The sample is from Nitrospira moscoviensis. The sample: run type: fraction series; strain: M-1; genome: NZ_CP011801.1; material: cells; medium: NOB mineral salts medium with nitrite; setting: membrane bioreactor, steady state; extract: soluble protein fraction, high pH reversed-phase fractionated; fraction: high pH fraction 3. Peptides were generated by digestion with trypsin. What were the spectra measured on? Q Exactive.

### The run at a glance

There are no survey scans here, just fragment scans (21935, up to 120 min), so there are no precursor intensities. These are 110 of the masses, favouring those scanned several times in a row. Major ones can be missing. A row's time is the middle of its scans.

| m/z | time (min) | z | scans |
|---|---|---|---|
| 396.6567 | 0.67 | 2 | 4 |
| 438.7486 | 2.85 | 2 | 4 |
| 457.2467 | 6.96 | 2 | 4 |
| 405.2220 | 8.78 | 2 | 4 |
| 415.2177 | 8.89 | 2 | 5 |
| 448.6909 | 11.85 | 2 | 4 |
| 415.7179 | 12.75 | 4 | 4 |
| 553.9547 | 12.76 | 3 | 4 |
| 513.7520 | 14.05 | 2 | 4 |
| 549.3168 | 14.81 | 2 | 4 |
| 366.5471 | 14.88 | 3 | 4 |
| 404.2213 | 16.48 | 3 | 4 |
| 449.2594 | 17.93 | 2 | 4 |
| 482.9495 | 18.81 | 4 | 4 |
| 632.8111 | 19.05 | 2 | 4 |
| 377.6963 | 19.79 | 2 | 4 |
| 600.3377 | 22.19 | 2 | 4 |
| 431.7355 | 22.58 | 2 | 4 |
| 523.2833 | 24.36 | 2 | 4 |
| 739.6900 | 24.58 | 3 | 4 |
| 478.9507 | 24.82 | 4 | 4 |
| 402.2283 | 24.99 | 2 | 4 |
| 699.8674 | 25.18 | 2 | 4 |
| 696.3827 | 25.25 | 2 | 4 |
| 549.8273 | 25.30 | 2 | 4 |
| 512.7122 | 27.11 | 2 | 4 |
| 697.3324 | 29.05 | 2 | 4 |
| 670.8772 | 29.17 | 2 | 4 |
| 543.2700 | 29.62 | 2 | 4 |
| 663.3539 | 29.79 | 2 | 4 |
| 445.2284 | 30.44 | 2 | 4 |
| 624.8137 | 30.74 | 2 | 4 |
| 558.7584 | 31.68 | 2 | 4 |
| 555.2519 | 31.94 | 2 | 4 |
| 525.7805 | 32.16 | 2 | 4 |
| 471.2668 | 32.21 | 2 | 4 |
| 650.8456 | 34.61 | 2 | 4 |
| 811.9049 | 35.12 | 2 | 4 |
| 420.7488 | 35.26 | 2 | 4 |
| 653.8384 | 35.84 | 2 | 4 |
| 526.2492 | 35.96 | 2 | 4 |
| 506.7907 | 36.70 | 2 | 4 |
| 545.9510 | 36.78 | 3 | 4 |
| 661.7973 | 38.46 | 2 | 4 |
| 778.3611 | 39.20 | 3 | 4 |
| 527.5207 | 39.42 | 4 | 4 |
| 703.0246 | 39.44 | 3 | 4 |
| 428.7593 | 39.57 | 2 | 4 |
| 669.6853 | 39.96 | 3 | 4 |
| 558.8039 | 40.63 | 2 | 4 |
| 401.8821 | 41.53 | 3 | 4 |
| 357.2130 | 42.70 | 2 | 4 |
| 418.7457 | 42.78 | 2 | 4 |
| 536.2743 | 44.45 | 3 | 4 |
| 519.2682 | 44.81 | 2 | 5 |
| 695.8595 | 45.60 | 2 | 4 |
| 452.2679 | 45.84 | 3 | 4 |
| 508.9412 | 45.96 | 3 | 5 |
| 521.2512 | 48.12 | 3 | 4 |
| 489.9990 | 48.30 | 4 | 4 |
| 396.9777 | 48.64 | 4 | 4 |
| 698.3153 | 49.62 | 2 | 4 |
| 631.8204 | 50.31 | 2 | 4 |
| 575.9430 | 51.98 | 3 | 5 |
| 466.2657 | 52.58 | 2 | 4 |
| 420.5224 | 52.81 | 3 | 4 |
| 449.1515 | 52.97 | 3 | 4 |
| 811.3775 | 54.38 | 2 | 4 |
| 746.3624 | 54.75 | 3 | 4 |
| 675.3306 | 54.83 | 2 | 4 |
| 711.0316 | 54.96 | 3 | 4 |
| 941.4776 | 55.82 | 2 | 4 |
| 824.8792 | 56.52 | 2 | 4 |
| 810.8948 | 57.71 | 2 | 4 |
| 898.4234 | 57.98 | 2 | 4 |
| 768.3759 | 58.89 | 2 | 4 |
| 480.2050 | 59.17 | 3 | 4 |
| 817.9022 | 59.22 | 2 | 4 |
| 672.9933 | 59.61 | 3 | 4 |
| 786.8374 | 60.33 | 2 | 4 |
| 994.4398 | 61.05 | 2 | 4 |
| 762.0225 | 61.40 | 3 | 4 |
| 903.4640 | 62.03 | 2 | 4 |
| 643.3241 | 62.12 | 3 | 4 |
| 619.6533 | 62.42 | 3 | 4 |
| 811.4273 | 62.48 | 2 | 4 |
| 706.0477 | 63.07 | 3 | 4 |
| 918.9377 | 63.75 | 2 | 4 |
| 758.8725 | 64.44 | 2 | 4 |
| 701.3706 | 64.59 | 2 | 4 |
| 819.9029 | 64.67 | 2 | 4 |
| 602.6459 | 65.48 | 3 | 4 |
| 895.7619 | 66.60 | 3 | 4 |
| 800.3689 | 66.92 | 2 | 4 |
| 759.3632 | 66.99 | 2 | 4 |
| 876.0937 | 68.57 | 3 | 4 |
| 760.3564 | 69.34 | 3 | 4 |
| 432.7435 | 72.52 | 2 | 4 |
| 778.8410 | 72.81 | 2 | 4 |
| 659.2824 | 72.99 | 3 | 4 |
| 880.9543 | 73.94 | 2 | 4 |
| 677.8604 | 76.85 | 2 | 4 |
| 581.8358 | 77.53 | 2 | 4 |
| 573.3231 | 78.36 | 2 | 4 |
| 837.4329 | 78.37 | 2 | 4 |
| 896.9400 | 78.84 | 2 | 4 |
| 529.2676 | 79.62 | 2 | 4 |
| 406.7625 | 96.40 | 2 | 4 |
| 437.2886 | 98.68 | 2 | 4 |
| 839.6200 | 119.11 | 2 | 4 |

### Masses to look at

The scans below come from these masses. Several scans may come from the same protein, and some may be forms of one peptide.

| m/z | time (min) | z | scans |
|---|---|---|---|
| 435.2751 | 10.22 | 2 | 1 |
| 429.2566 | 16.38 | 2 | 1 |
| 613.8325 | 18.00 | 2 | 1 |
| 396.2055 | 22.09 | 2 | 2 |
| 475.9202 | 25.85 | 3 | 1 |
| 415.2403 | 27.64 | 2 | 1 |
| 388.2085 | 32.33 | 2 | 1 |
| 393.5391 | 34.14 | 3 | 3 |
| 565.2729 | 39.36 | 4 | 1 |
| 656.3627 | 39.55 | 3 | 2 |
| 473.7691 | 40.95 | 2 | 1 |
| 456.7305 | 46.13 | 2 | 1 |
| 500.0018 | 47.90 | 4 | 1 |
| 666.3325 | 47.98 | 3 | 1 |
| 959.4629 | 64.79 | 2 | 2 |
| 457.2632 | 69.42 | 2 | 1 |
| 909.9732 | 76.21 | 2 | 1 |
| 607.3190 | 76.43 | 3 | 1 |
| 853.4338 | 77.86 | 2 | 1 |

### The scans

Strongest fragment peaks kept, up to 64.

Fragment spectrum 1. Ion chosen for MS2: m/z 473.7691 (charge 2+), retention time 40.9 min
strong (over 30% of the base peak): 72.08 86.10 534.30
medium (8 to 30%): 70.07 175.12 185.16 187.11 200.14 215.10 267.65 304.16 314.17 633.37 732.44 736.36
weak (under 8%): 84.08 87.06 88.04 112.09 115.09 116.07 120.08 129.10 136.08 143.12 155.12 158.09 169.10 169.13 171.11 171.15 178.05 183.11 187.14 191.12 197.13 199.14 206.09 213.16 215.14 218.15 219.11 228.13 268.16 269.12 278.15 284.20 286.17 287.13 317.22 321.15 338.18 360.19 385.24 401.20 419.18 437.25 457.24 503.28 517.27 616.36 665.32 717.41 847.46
Ions assigned: 72.08 = imm. V, 534.30 = y(4), 215.10 = b(2), 175.12 = y(1), 314.17 = b(3), 187.11 = a(2), 732.44 = y(6), 70.07 = imm. P, 633.37 = y(5), 267.65 = y(4)^2+, 847.46 = y(7), 197.13 = internal-VP, 321.15 = y(2)-NH3, 171.15 = internal-VV-CO, 517.27 = y(4)-NH3, 286.17 = a(3), 169.13 = internal-VP-CO, 88.04 = imm. D, 158.09 = y(1)-NH3, 136.08 = imm. Y, 338.18 = y(2), 112.09 = imm. R-NH3, 199.14 = internal-VV, 360.19 = internal-PVY, 437.25 = y(3)
Interpretation: VDVVPVYR
Confidence: very high
Protein: uroporphyrinogen-III C-methyltransferase (hemD, A0A0K2GBE6)
Likely co-fragmented peptide: VIAFVDER, 2+, precursor 474.76. Ions: 213.16 = b(2), 284.20 = b(3), 304.16 = y(2), 419.18 = y(3), 665.32 = y(5), 736.36 = y(6)

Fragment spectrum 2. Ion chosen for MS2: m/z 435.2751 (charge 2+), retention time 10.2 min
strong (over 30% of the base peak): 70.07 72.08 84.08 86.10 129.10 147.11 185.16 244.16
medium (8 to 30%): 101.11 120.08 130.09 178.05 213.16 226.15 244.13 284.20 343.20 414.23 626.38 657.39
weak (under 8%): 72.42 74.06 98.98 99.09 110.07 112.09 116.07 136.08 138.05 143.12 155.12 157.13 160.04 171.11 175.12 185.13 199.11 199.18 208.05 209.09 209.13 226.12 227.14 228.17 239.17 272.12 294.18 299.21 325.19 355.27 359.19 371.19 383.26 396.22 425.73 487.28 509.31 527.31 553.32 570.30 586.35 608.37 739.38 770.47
Ions assigned: 244.16 = y(2), 84.08 = imm. K-NH3, 129.10 = y(1)-H2O, 86.10 = imm. L/I, 72.08 = imm. V, 185.16 = a(2), 147.11 = y(1), 70.07 = imm. P, 284.20 = b(3), 213.16 = b(2), 414.23 = internal-AVKD, 226.15 = y(2)-H2O, 626.38 = b(6), 130.09 = y(1)-NH3, 101.11 = imm. K, 657.39 = y(6), 343.20 = internal-VKD, 244.13 = internal-KD, 228.17 = internal-VK, 355.27 = a(4), 143.12 = internal-AV-CO, 383.26 = b(4), 608.37 = b(6)-H2O, 299.21 = internal-AVK, 171.11 = internal-AV, 359.19 = y(3), 227.14 = y(2)-NH3, 586.35 = y(5), 487.28 = y(4), 770.47 = y(7), 185.13 = internal-LA, 157.13 = internal-LA-CO
Interpretation: VLAVKDPK
Confidence: very high
Protein: Glyceraldehyde-3-phosphate dehydrogenase (gapA, A0A0K2G8Y1)

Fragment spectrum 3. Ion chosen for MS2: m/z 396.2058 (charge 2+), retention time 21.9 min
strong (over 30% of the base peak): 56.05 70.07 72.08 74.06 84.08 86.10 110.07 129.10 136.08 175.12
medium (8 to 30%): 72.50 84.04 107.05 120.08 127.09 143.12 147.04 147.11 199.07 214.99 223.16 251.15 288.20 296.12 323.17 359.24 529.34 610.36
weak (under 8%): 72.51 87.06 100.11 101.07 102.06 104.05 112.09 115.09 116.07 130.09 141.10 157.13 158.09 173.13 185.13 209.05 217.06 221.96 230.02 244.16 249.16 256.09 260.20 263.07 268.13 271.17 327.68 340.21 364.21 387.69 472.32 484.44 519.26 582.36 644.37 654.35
Ions assigned: 86.10 = imm. L/I, 175.12 = y(1), 359.24 = y(3), 288.20 = y(2), 529.34 = y(5), 199.07 = b(2)-CH4SO, 263.07 = b(2), 644.37 = y(6), 158.09 = y(1)-NH3, 112.09 = imm. R-NH3, 271.17 = y(2)-NH3, 472.32 = y(4), 364.21 = parent-CH4SO^2+, 387.69 = parent-NH3^2+, 104.05 = imm. M, 256.09 = b(3)-CH4SO
Interpretation: M[Oxidation]DGLAIR
Confidence: very high
Protein: Glyceraldehyde-3-phosphate dehydrogenase (gapA, A0A0K2G8Y1)

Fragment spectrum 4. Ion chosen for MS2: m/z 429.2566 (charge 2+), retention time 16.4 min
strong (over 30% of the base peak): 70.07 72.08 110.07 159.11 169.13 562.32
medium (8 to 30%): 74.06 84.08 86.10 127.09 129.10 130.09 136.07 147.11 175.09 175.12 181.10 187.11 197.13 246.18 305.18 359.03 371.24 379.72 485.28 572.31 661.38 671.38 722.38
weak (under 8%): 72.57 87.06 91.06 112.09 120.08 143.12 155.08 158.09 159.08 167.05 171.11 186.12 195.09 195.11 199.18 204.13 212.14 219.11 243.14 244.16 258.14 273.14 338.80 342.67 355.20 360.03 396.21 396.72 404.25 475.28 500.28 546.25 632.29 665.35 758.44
Ions assigned: 70.07 = imm. P, 72.08 = imm. V, 169.13 = a(2), 562.32 = y(6), 379.72 = y(8)^2+, 84.08 = imm. K-NH3, 129.10 = y(1)-H2O, 197.13 = b(2), 147.11 = y(1), 187.11 = y(2)-NH3, 74.06 = imm. T, 130.09 = y(1)-NH3, 305.18 = y(3), 661.38 = y(7), 204.13 = y(2), 758.44 = y(8), 404.25 = y(4), 171.11 = internal-AV, 159.08 = internal-SA, 475.28 = y(5), 355.20 = internal-PVSA, 258.14 = internal-VSA, 143.12 = internal-AV-CO, 186.12 = y(2)-H2O
Interpretation: VPVSAVTGK
Confidence: very high
Protein: Sirohydrochlorin cobaltochelatase (cbiX, A0A0K2GAX3)

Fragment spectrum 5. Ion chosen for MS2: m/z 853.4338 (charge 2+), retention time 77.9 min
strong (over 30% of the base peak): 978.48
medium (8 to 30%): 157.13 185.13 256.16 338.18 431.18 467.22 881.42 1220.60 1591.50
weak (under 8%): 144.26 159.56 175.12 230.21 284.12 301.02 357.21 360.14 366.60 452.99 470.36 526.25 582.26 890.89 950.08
Ions assigned: 978.48 = y(8), 185.13 = b(2), 157.13 = a(2), 1220.60 = y(10), 467.22 = y(3), 256.16 = b(3), 338.18 = y(2), 881.42 = y(7), 360.14 = internal-TEE, 175.12 = y(1), 357.21 = b(4)
Interpretation: ALATEEIPSVIDEYR
Confidence: very high
Protein: N-ethylmaleimide reductase (nemA, A0A0K2G676)

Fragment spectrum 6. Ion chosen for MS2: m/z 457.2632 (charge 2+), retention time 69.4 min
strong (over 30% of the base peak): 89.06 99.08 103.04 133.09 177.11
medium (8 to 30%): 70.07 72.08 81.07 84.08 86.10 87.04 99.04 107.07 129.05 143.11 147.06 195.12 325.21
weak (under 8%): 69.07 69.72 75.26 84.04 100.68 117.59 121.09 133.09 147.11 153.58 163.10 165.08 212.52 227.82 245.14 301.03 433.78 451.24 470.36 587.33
Ions assigned: no assignments
Interpretation: no peptide assigned

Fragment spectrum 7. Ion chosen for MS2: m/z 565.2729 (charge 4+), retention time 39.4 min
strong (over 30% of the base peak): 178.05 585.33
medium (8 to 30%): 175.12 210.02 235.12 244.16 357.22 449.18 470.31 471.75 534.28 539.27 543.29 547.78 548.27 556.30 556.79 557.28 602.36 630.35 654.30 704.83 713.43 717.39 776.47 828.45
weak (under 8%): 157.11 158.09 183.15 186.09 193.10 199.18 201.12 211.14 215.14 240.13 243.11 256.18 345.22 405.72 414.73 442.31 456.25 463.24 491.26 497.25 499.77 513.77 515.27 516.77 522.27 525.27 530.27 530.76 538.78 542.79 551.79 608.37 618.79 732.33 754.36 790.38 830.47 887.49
Ions assigned: 704.83 = y(11)^2+, 175.12 = y(1), 654.30 = y(10)^2+, 618.79 = y(9)^2+, 158.09 = a(2), 732.33 = b(8)-H2O, 522.27 = y(4), 157.11 = y(1)-H2O, 186.09 = b(2), 790.38 = y(6)-NH3, 497.25 = y(7)^2+, 754.36 = y(12)^2+
Interpretation: NAPHTASAVTANEWERPYSR as its M+1 isotope
Confidence: high
Protein: Glycine dehydrogenase (decarboxylating) (gcvP, A0A0K2G6R6)

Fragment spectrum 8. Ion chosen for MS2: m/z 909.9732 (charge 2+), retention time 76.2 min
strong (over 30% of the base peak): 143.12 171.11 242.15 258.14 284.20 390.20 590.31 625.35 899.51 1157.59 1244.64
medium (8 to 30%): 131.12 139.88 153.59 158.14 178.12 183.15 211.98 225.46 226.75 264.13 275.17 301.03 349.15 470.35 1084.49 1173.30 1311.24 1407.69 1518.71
Ions assigned: 242.15 = internal-LQ, 590.31 = y(5), 899.51 = y(8), 143.12 = a(2), 390.20 = y(3), 258.14 = y(2)-NH3, 1244.64 = y(11), 171.11 = b(2), 284.20 = b(3), 625.35 = internal-PIVSID, 1157.59 = y(10), 1407.69 = y(12), 1518.71 = y(13)-NH3, 275.17 = y(2)
Interpretation: GILQYSEEPIVSIDQK
Confidence: very high
Protein: Glyceraldehyde-3-phosphate dehydrogenase (gapA, A0A0K2G8Y1)

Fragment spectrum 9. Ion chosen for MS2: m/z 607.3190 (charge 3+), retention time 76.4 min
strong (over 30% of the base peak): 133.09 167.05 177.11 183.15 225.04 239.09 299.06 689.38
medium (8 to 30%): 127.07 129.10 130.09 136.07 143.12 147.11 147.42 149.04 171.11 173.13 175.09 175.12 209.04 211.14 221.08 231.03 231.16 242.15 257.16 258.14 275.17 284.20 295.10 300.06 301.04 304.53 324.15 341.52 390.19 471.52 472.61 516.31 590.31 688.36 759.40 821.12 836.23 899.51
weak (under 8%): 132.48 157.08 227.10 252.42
Ions assigned: 689.38 = y(6), 590.31 = y(5), 143.12 = a(2), 275.17 = y(2), 899.51 = y(8), 258.14 = y(2)-NH3, 129.10 = y(1)-H2O, 284.20 = b(3), 257.16 = y(2)-H2O, 147.11 = y(1), 136.07 = imm. Y, 390.19 = y(3), 171.11 = b(2), 130.09 = y(1)-NH3
Interpretation: GILQYSEEPIVSIDQK as its M+1 isotope
Confidence: very high
Protein: Glyceraldehyde-3-phosphate dehydrogenase (gapA, A0A0K2G8Y1)

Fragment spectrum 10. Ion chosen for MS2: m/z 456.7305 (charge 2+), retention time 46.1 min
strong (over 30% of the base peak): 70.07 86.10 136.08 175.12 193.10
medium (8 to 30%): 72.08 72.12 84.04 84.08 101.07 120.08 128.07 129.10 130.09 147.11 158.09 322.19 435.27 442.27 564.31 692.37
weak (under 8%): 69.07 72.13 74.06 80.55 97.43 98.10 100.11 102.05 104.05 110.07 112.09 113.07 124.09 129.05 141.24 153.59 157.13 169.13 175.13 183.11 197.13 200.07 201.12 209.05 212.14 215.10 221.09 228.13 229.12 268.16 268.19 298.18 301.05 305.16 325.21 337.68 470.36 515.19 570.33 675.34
Ions assigned: 86.10 = imm. L/I, 193.10 = a(2), 136.08 = imm. Y, 175.12 = y(1), 101.07 = imm. Q, 84.04 = imm. E-H2O, 692.37 = y(5), 564.31 = y(4), 322.19 = y(2), 120.08 = imm. F, 435.27 = y(3), 158.09 = y(1)-NH3, 337.68 = y(5)-H2O^2+, 675.34 = y(5)-NH3, 102.05 = imm. E, 112.09 = imm. R-NH3, 305.16 = y(2)-NH3, 221.09 = b(2)
Interpretation: GYQELFR
Confidence: very high
Protein: Glycine dehydrogenase (decarboxylating) (gcvP, A0A0K2G6R6)

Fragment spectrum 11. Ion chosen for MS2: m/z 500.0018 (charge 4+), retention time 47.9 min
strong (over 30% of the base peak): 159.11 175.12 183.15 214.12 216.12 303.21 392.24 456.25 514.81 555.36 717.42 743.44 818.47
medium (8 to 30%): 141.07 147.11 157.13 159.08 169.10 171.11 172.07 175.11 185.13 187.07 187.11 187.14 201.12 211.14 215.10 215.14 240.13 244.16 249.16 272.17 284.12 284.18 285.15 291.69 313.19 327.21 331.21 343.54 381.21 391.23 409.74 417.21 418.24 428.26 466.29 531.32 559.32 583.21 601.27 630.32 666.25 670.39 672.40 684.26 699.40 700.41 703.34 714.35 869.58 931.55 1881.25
Ions assigned: 303.21 = y(2), 818.47 = y(7), 175.12 = y(1), 514.81 = y(9)^2+, 717.42 = y(6), 531.32 = y(4), 343.54 = y(9)^3+, 666.25 = b(7)-H2O, 684.26 = b(7), 700.41 = y(6)-NH3, 931.55 = y(8), 409.74 = y(7)^2+, 583.21 = b(6), 466.29 = y(8)^2+, 418.24 = y(3), 284.12 = internal-DAP
Interpretation: GDDHSATVDAPLTSVIDKR
Confidence: very high
Protein: Glyceraldehyde-3-phosphate dehydrogenase (gapA, A0A0K2G8Y1)
Likely co-fragmented peptide: ASVALLDGVR, 2+, precursor 500.79. Ions: 159.08 = b(2), 331.21 = y(3), 559.32 = y(5), 672.40 = y(6), 743.44 = y(7)

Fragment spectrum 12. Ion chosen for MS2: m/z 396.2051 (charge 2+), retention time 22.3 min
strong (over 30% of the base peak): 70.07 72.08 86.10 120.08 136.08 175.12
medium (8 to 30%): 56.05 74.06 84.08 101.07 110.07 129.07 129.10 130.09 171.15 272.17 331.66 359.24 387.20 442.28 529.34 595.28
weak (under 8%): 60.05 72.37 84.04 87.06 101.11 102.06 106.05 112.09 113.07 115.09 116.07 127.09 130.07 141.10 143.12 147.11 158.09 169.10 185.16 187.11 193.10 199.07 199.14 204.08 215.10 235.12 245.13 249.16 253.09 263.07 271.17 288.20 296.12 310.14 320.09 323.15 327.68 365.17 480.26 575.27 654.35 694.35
The same precursor as scan 3 and at about the same time. Recurring here: scan 3's b(2), y(1), y(2), y(3) and y(5).
Ions assigned: 86.10 = imm. L/I, 175.12 = y(1), 359.24 = y(3), 529.34 = y(5), 387.20 = parent-H2O^2+, 288.20 = y(2), 112.09 = imm. R-NH3, 158.09 = y(1)-NH3, 263.07 = b(2), 199.07 = b(2)-CH4SO, 271.17 = y(2)-NH3, 320.09 = b(3)
Interpretation: M[Oxidation]DGLAIR
Confidence: very high
Protein: Glyceraldehyde-3-phosphate dehydrogenase (gapA, A0A0K2G8Y1)

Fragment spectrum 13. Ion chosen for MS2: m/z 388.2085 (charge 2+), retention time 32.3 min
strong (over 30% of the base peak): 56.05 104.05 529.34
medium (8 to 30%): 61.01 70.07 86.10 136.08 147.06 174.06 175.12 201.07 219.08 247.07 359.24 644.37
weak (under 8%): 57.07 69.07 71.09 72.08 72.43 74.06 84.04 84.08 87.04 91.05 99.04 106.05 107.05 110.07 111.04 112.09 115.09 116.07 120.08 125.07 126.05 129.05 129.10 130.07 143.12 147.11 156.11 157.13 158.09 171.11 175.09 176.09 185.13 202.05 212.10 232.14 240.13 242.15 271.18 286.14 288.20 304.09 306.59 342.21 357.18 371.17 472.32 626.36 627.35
Against scan 12, the neutral mass is about 15.99 Da lighter. The peaks in common include scan 12's y(1), y(2), y(3) and y(5). Moved by the same mass: scan 12's b(2) to 247.07, b(3) to 304.09.
Ions assigned: 104.05 = imm. M, 529.34 = y(5), 175.12 = y(1), 86.10 = imm. L/I, 644.37 = y(6), 359.24 = y(3), 219.08 = a(2), 247.07 = b(2), 304.09 = b(3), 242.15 = internal-GLA, 271.18 = y(2)-NH3, 157.13 = internal-LA-CO, 357.18 = internal-DGLA, 158.09 = y(1)-NH3, 286.14 = internal-DGL, 185.13 = internal-LA, 288.20 = y(2), 342.21 = y(3)-NH3, 472.32 = y(4), 112.09 = imm. R-NH3, 626.36 = y(6)-H2O, 143.12 = internal-GL-CO, 171.11 = internal-GL, 627.35 = y(6)-NH3
Interpretation: MDGLAIR
Confidence: very high
Protein: Glyceraldehyde-3-phosphate dehydrogenase (gapA, A0A0K2G8Y1)

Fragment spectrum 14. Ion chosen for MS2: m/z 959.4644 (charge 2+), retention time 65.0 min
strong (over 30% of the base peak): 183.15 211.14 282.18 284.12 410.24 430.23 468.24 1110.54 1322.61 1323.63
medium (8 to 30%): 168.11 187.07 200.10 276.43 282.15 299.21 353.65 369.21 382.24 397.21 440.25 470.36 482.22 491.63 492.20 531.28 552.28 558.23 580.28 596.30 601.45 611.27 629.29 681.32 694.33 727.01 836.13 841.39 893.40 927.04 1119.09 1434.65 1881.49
Ions assigned: 430.23 = y(4), 211.14 = internal-PL, 1322.61 = y(12), 183.15 = internal-PL-CO, 1110.54 = y(10), 282.18 = internal-PLA, 410.24 = internal-PLAQ, 284.12 = b(3), 468.24 = b(5), 531.28 = y(5), 694.33 = y(6), 596.30 = b(6), 200.10 = internal-AQ, 681.32 = internal-PATFYT, 841.39 = y(7), 629.29 = internal-PDPATF, 397.21 = b(4), 482.22 = internal-PDPAT, 187.07 = b(2), 369.21 = a(4), 440.25 = a(5)
Interpretation: GEPLAQPDPATFYTPGEK
Confidence: very high
Protein: N-ethylmaleimide reductase (nemA, A0A0K2G676)

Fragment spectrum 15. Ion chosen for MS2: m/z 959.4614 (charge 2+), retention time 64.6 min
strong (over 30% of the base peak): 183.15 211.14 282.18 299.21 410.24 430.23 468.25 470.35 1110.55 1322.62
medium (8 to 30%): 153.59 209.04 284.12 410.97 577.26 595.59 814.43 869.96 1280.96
Same precursor as scan 14 and at about the same time. Shared peaks include scan 14's b(3), b(5), y(4), y(10) and y(12).
Ions assigned: 430.23 = y(4), 1322.62 = y(12), 1110.55 = y(10), 468.25 = b(5), 282.18 = internal-PLA, 410.24 = internal-PLAQ, 284.12 = b(3)
Interpretation: GEPLAQPDPATFYTPGEK
Confidence: high
Protein: N-ethylmaleimide reductase (nemA, A0A0K2G676)

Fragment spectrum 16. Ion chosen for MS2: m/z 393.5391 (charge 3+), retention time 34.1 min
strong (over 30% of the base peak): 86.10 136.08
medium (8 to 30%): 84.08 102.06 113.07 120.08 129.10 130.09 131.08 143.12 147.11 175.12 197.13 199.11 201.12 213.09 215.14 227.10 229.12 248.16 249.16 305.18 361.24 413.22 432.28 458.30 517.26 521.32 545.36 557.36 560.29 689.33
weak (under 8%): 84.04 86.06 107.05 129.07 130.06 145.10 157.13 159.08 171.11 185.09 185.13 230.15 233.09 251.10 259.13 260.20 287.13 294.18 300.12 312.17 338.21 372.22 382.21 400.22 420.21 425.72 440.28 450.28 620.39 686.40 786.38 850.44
Ions assigned: 86.10 = imm. L/I, 136.08 = imm. Y, 201.12 = y(2)-NH3, 129.10 = y(1)-H2O, 147.11 = y(1), 517.26 = y(5), 84.08 = imm. K-NH3, 305.18 = y(3), 130.09 = y(1)-NH3, 259.13 = y(5)^2+, 300.12 = internal-PDS, 287.13 = b(4), 372.22 = a(5), 420.21 = y(4), 400.22 = b(5), 145.10 = a(2), 382.21 = b(5)-H2O
Interpretation: TAGGIYVPDSAK
Confidence: high
Protein: Co-chaperonin GroES (groS, A0A0K2GAU8)
Likely co-fragmented peptide: GTGIDDVAFKR, 3+, precursor 393.54. Ions: 159.08 = b(2), 175.12 = y(1), 450.28 = y(3), 521.32 = y(4), 620.39 = y(5), 850.44 = y(7)

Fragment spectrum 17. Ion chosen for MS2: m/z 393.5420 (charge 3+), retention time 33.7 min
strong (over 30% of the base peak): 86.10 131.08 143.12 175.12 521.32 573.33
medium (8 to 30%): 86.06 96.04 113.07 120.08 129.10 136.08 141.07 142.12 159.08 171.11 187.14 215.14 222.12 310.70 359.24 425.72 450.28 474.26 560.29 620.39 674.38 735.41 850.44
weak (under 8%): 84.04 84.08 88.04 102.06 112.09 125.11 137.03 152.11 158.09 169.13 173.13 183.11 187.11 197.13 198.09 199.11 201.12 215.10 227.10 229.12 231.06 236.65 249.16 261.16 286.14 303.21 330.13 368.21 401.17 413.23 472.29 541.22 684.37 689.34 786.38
Ions assigned: 86.10 = imm. L/I, 143.12 = internal-GI-CO, 175.12 = y(1), 131.08 = a(2), 521.32 = y(4), 850.44 = y(7), 159.08 = b(2), 171.11 = internal-GI, 620.39 = y(5), 450.28 = y(3), 425.72 = y(7)^2+, 735.41 = y(6), 141.07 = b(2)-H2O, 310.70 = y(5)^2+, 120.08 = imm. F, 201.12 = internal-ID-CO, 368.21 = y(6)^2+, 303.21 = y(2), 231.06 = internal-DD, 261.16 = y(4)^2+, 187.11 = internal-DV-CO, 229.12 = internal-ID, 401.17 = internal-GIDD, 286.14 = internal-GID, 330.13 = internal-DDV, 198.09 = b(3)-H2O, 88.04 = imm. D, 158.09 = y(1)-NH3, 112.09 = imm. R-NH3, 84.08 = imm. K-NH3, 541.22 = b(6)-H2O, 215.10 = internal-DV
Interpretation: GTGIDDVAFKR
Confidence: very high
Protein: Nicotinate-nucleotide--dimethylbenzimidazole phosphoribosyltransferase (cobT, A0A0K2GBR3)
Likely co-fragmented peptide: LTVDLAR, 2+, precursor 394.24. Ions: 215.14 = b(2), 359.24 = y(3), 474.26 = y(4), 573.33 = y(5), 674.38 = y(6)

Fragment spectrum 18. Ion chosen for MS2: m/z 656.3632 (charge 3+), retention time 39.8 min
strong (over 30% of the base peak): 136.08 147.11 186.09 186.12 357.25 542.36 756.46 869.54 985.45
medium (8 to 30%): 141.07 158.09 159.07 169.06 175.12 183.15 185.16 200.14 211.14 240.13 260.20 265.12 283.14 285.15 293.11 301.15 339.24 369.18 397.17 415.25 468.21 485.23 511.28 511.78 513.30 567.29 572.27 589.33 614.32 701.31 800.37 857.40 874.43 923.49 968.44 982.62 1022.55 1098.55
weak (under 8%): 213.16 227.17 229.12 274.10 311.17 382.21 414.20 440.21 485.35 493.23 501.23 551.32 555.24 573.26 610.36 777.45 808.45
Ions assigned: 186.09 = b(2), 357.25 = y(3), 756.46 = y(7), 869.54 = y(8), 542.36 = y(5), 985.45 = b(9), 147.11 = y(1), 186.12 = internal-GK, 169.06 = b(2)-NH3, 183.15 = internal-PI-CO, 285.15 = b(3), 301.15 = internal-DGK, 185.16 = internal-LV-CO, 211.14 = internal-PI, 260.20 = y(2), 857.40 = b(8), 982.62 = y(9), 158.09 = a(2), 485.23 = b(5), 339.24 = y(3)-H2O, 468.21 = b(5)-NH3, 200.14 = internal-AK, 397.17 = b(4)-NH3, 501.23 = internal-KEDQ, 414.20 = b(4), 213.16 = internal-LV, 229.12 = internal-VE, 485.35 = y(4), 493.23 = b(9)^2+, 227.17 = internal-IL
Interpretation: ANVEAKEDQILVDGKPIK
Confidence: very high
Protein: Glyceraldehyde-3-phosphate dehydrogenase (gapA, A0A0K2G8Y1)

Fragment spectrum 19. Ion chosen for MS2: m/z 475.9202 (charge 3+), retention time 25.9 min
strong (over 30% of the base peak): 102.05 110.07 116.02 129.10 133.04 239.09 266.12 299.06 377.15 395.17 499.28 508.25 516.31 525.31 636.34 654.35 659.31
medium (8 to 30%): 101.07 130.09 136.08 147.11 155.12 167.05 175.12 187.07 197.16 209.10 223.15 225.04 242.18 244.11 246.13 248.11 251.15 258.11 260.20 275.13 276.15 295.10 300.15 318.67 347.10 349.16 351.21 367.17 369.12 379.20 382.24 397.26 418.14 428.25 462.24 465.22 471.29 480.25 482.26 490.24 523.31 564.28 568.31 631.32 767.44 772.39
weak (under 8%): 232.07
Ions assigned: 129.10 = y(1)-H2O, 110.07 = imm. H, 266.12 = b(3), 147.11 = y(1), 130.09 = y(1)-NH3, 631.32 = b(13)-H2O^2+, 248.11 = b(3)-H2O, 465.22 = b(5), 209.10 = b(2), 564.28 = b(6), 101.07 = imm. Q
Interpretation: HAGAQVVVVDM[Oxidation]GVK
Confidence: high
Protein: Nicotinate-nucleotide--dimethylbenzimidazole phosphoribosyltransferase (cobT, A0A0K2GBR3)

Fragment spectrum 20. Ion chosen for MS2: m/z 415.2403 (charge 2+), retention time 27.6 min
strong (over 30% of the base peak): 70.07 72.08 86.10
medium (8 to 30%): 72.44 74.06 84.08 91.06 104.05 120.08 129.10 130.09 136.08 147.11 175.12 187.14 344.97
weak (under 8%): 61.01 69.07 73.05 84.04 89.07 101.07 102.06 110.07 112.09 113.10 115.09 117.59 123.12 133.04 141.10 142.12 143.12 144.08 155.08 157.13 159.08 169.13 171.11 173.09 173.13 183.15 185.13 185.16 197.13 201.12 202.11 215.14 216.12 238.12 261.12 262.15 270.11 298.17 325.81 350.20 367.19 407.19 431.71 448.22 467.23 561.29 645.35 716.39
Ions assigned: 86.10 = imm. L/I, 72.08 = imm. V, 175.12 = y(1), 84.04 = imm. E-H2O, 157.13 = a(2), 112.09 = imm. R-NH3, 102.06 = imm. E, 716.39 = y(6), 185.13 = b(2), 645.35 = y(5)
Interpretation: IAEELVR
Confidence: low
Could also be: LAEEVLR - very low
The fragments do not clearly separate these candidates.
Protein: Nicotinate-nucleotide--dimethylbenzimidazole phosphoribosyltransferase (cobT, A0A0K2GBR3), if the peptide is right

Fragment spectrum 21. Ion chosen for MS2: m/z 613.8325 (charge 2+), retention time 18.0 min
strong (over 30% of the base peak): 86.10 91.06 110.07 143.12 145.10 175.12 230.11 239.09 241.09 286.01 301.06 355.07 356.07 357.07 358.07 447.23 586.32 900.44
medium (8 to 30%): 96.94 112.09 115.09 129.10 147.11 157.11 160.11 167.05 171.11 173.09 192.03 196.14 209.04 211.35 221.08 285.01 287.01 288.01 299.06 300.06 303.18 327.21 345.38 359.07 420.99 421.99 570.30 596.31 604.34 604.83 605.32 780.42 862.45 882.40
Ions assigned: 143.12 = a(2), 447.23 = y(4), 900.44 = y(9), 175.12 = y(1), 86.10 = imm. L/I, 780.42 = b(8), 171.11 = b(2), 112.09 = imm. R-NH3, 327.21 = b(3), 605.32 = parent-NH3^2+, 604.83 = parent-H2O^2+, 157.11 = y(1)-H2O
Interpretation: GLRPLAGDASNR
Confidence: high
Protein: Putative Phosphotransferase (NITMOv2_3741, A0A0K2GHM3)

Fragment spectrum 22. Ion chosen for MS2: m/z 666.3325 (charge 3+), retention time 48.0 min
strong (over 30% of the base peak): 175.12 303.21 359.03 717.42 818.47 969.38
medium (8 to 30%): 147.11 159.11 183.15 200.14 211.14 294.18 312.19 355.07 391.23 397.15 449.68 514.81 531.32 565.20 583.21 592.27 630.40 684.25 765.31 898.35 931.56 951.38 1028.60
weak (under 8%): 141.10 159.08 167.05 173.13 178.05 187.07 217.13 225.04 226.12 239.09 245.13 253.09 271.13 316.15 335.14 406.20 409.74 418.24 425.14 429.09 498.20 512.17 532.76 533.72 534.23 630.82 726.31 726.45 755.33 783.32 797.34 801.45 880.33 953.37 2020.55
The same neutral mass as scan 11, in a different charge state and at about the same time. Recurring here: scan 11's y(2), y(3), y(4), y(6), y(7), y(7)^2+, y(8) and y(9)^2+.
Ions assigned: 303.21 = y(2), 818.47 = y(7), 969.38 = b(10), 175.12 = y(1), 717.42 = y(6), 898.35 = b(9), 1028.60 = y(9), 183.15 = internal-PL-CO, 684.25 = b(7), 211.14 = internal-PL, 931.56 = y(8), 531.32 = y(4), 951.38 = b(10)-H2O, 514.81 = y(9)^2+, 449.68 = b(9)^2+, 765.31 = b(8)-H2O, 397.15 = a(4), 630.40 = y(5), 583.21 = b(6), 565.20 = b(6)-H2O, 312.19 = internal-PLT, 294.18 = internal-PLT-H2O, 425.14 = b(4), 253.09 = internal-DH, 880.33 = b(9)-H2O, 418.24 = y(3), 512.17 = b(5), 801.45 = y(7)-NH3, 783.32 = b(8), 316.15 = internal-TVD, 409.74 = y(7)^2+, 533.72 = b(11)^2+, 159.08 = internal-SA, 187.07 = internal-DA
Interpretation: GDDHSATVDAPLTSVIDKR
Confidence: very high
Protein: Glyceraldehyde-3-phosphate dehydrogenase (gapA, A0A0K2G8Y1)
Likely co-fragmented peptide: AKGIGSIVVGDENYGEGSSR, 3+, precursor 665.66. Ions: 200.14 = b(2), 406.20 = y(4), 592.27 = y(6), 726.45 = b(8), 755.33 = y(7)

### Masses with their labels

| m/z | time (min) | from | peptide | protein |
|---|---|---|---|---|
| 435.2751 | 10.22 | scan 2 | VLAVKDPK | gapA |
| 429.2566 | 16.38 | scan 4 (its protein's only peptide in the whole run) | VPVSAVTGK | cbiX (rests on one peptide) |
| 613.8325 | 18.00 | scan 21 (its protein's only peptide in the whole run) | GLRPLAGDASNR | Putative Phosphotransferase (A0A0K2GHM3) (rests on one peptide) |
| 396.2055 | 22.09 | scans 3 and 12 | M[Oxidation]DGLAIR | gapA |
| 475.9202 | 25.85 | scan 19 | HAGAQVVVVDM[Oxidation]GVK | cobT |
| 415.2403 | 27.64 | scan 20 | IAEELVR (uncertain) | cobT, if the peptide is right |
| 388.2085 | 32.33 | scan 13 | MDGLAIR | gapA |
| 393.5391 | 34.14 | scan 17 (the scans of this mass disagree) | GTGIDDVAFKR | cobT |
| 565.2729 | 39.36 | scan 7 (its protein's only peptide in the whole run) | NAPHTASAVTANEWERPYSR as its M+1 isotope | gcvP (rests on one peptide) |
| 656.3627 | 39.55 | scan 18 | ANVEAKEDQILVDGKPIK | gapA |
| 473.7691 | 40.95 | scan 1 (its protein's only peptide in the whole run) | VDVVPVYR | hemD (rests on one peptide) |
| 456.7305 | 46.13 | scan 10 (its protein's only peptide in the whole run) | GYQELFR | gcvP (rests on one peptide) |
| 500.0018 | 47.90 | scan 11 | GDDHSATVDAPLTSVIDKR | gapA |
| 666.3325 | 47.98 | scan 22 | GDDHSATVDAPLTSVIDKR | gapA |
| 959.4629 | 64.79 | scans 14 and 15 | GEPLAQPDPATFYTPGEK | nemA |
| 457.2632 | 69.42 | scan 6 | unknown | - |
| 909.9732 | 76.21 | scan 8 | GILQYSEEPIVSIDQK | gapA |
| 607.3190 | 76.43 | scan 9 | GILQYSEEPIVSIDQK as its M+1 isotope | gapA |
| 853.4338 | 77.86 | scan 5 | ALATEEIPSVIDEYR | nemA |

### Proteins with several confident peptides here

- Scans 2, 3, 8, 9, 11, 12, 13, 18 and 22: 5 peptides of Glyceraldehyde-3-phosphate dehydrogenase (gapA, A0A0K2G8Y1). These scans cover residues 56-81, 227-233 and 271-305 of its 337 residues.
- Scans 5, 14 and 15: 2 peptides of N-ethylmaleimide reductase (nemA, A0A0K2G676). These scans cover residues 146-160 and 335-352 of its 363 residues.
- Scans 7 and 10: 2 peptides of Glycine dehydrogenase (decarboxylating) (gcvP, A0A0K2G6R6). These scans cover residues 546-552 and 900-919 of its 962 residues.
- Scans 17 and 19: 2 peptides of Nicotinate-nucleotide--dimethylbenzimidazole phosphoribosyltransferase (cobT, A0A0K2GBR3). These scans cover residues 104-117 and 203-213 of its 352 residues. Scan 20 may belong here too.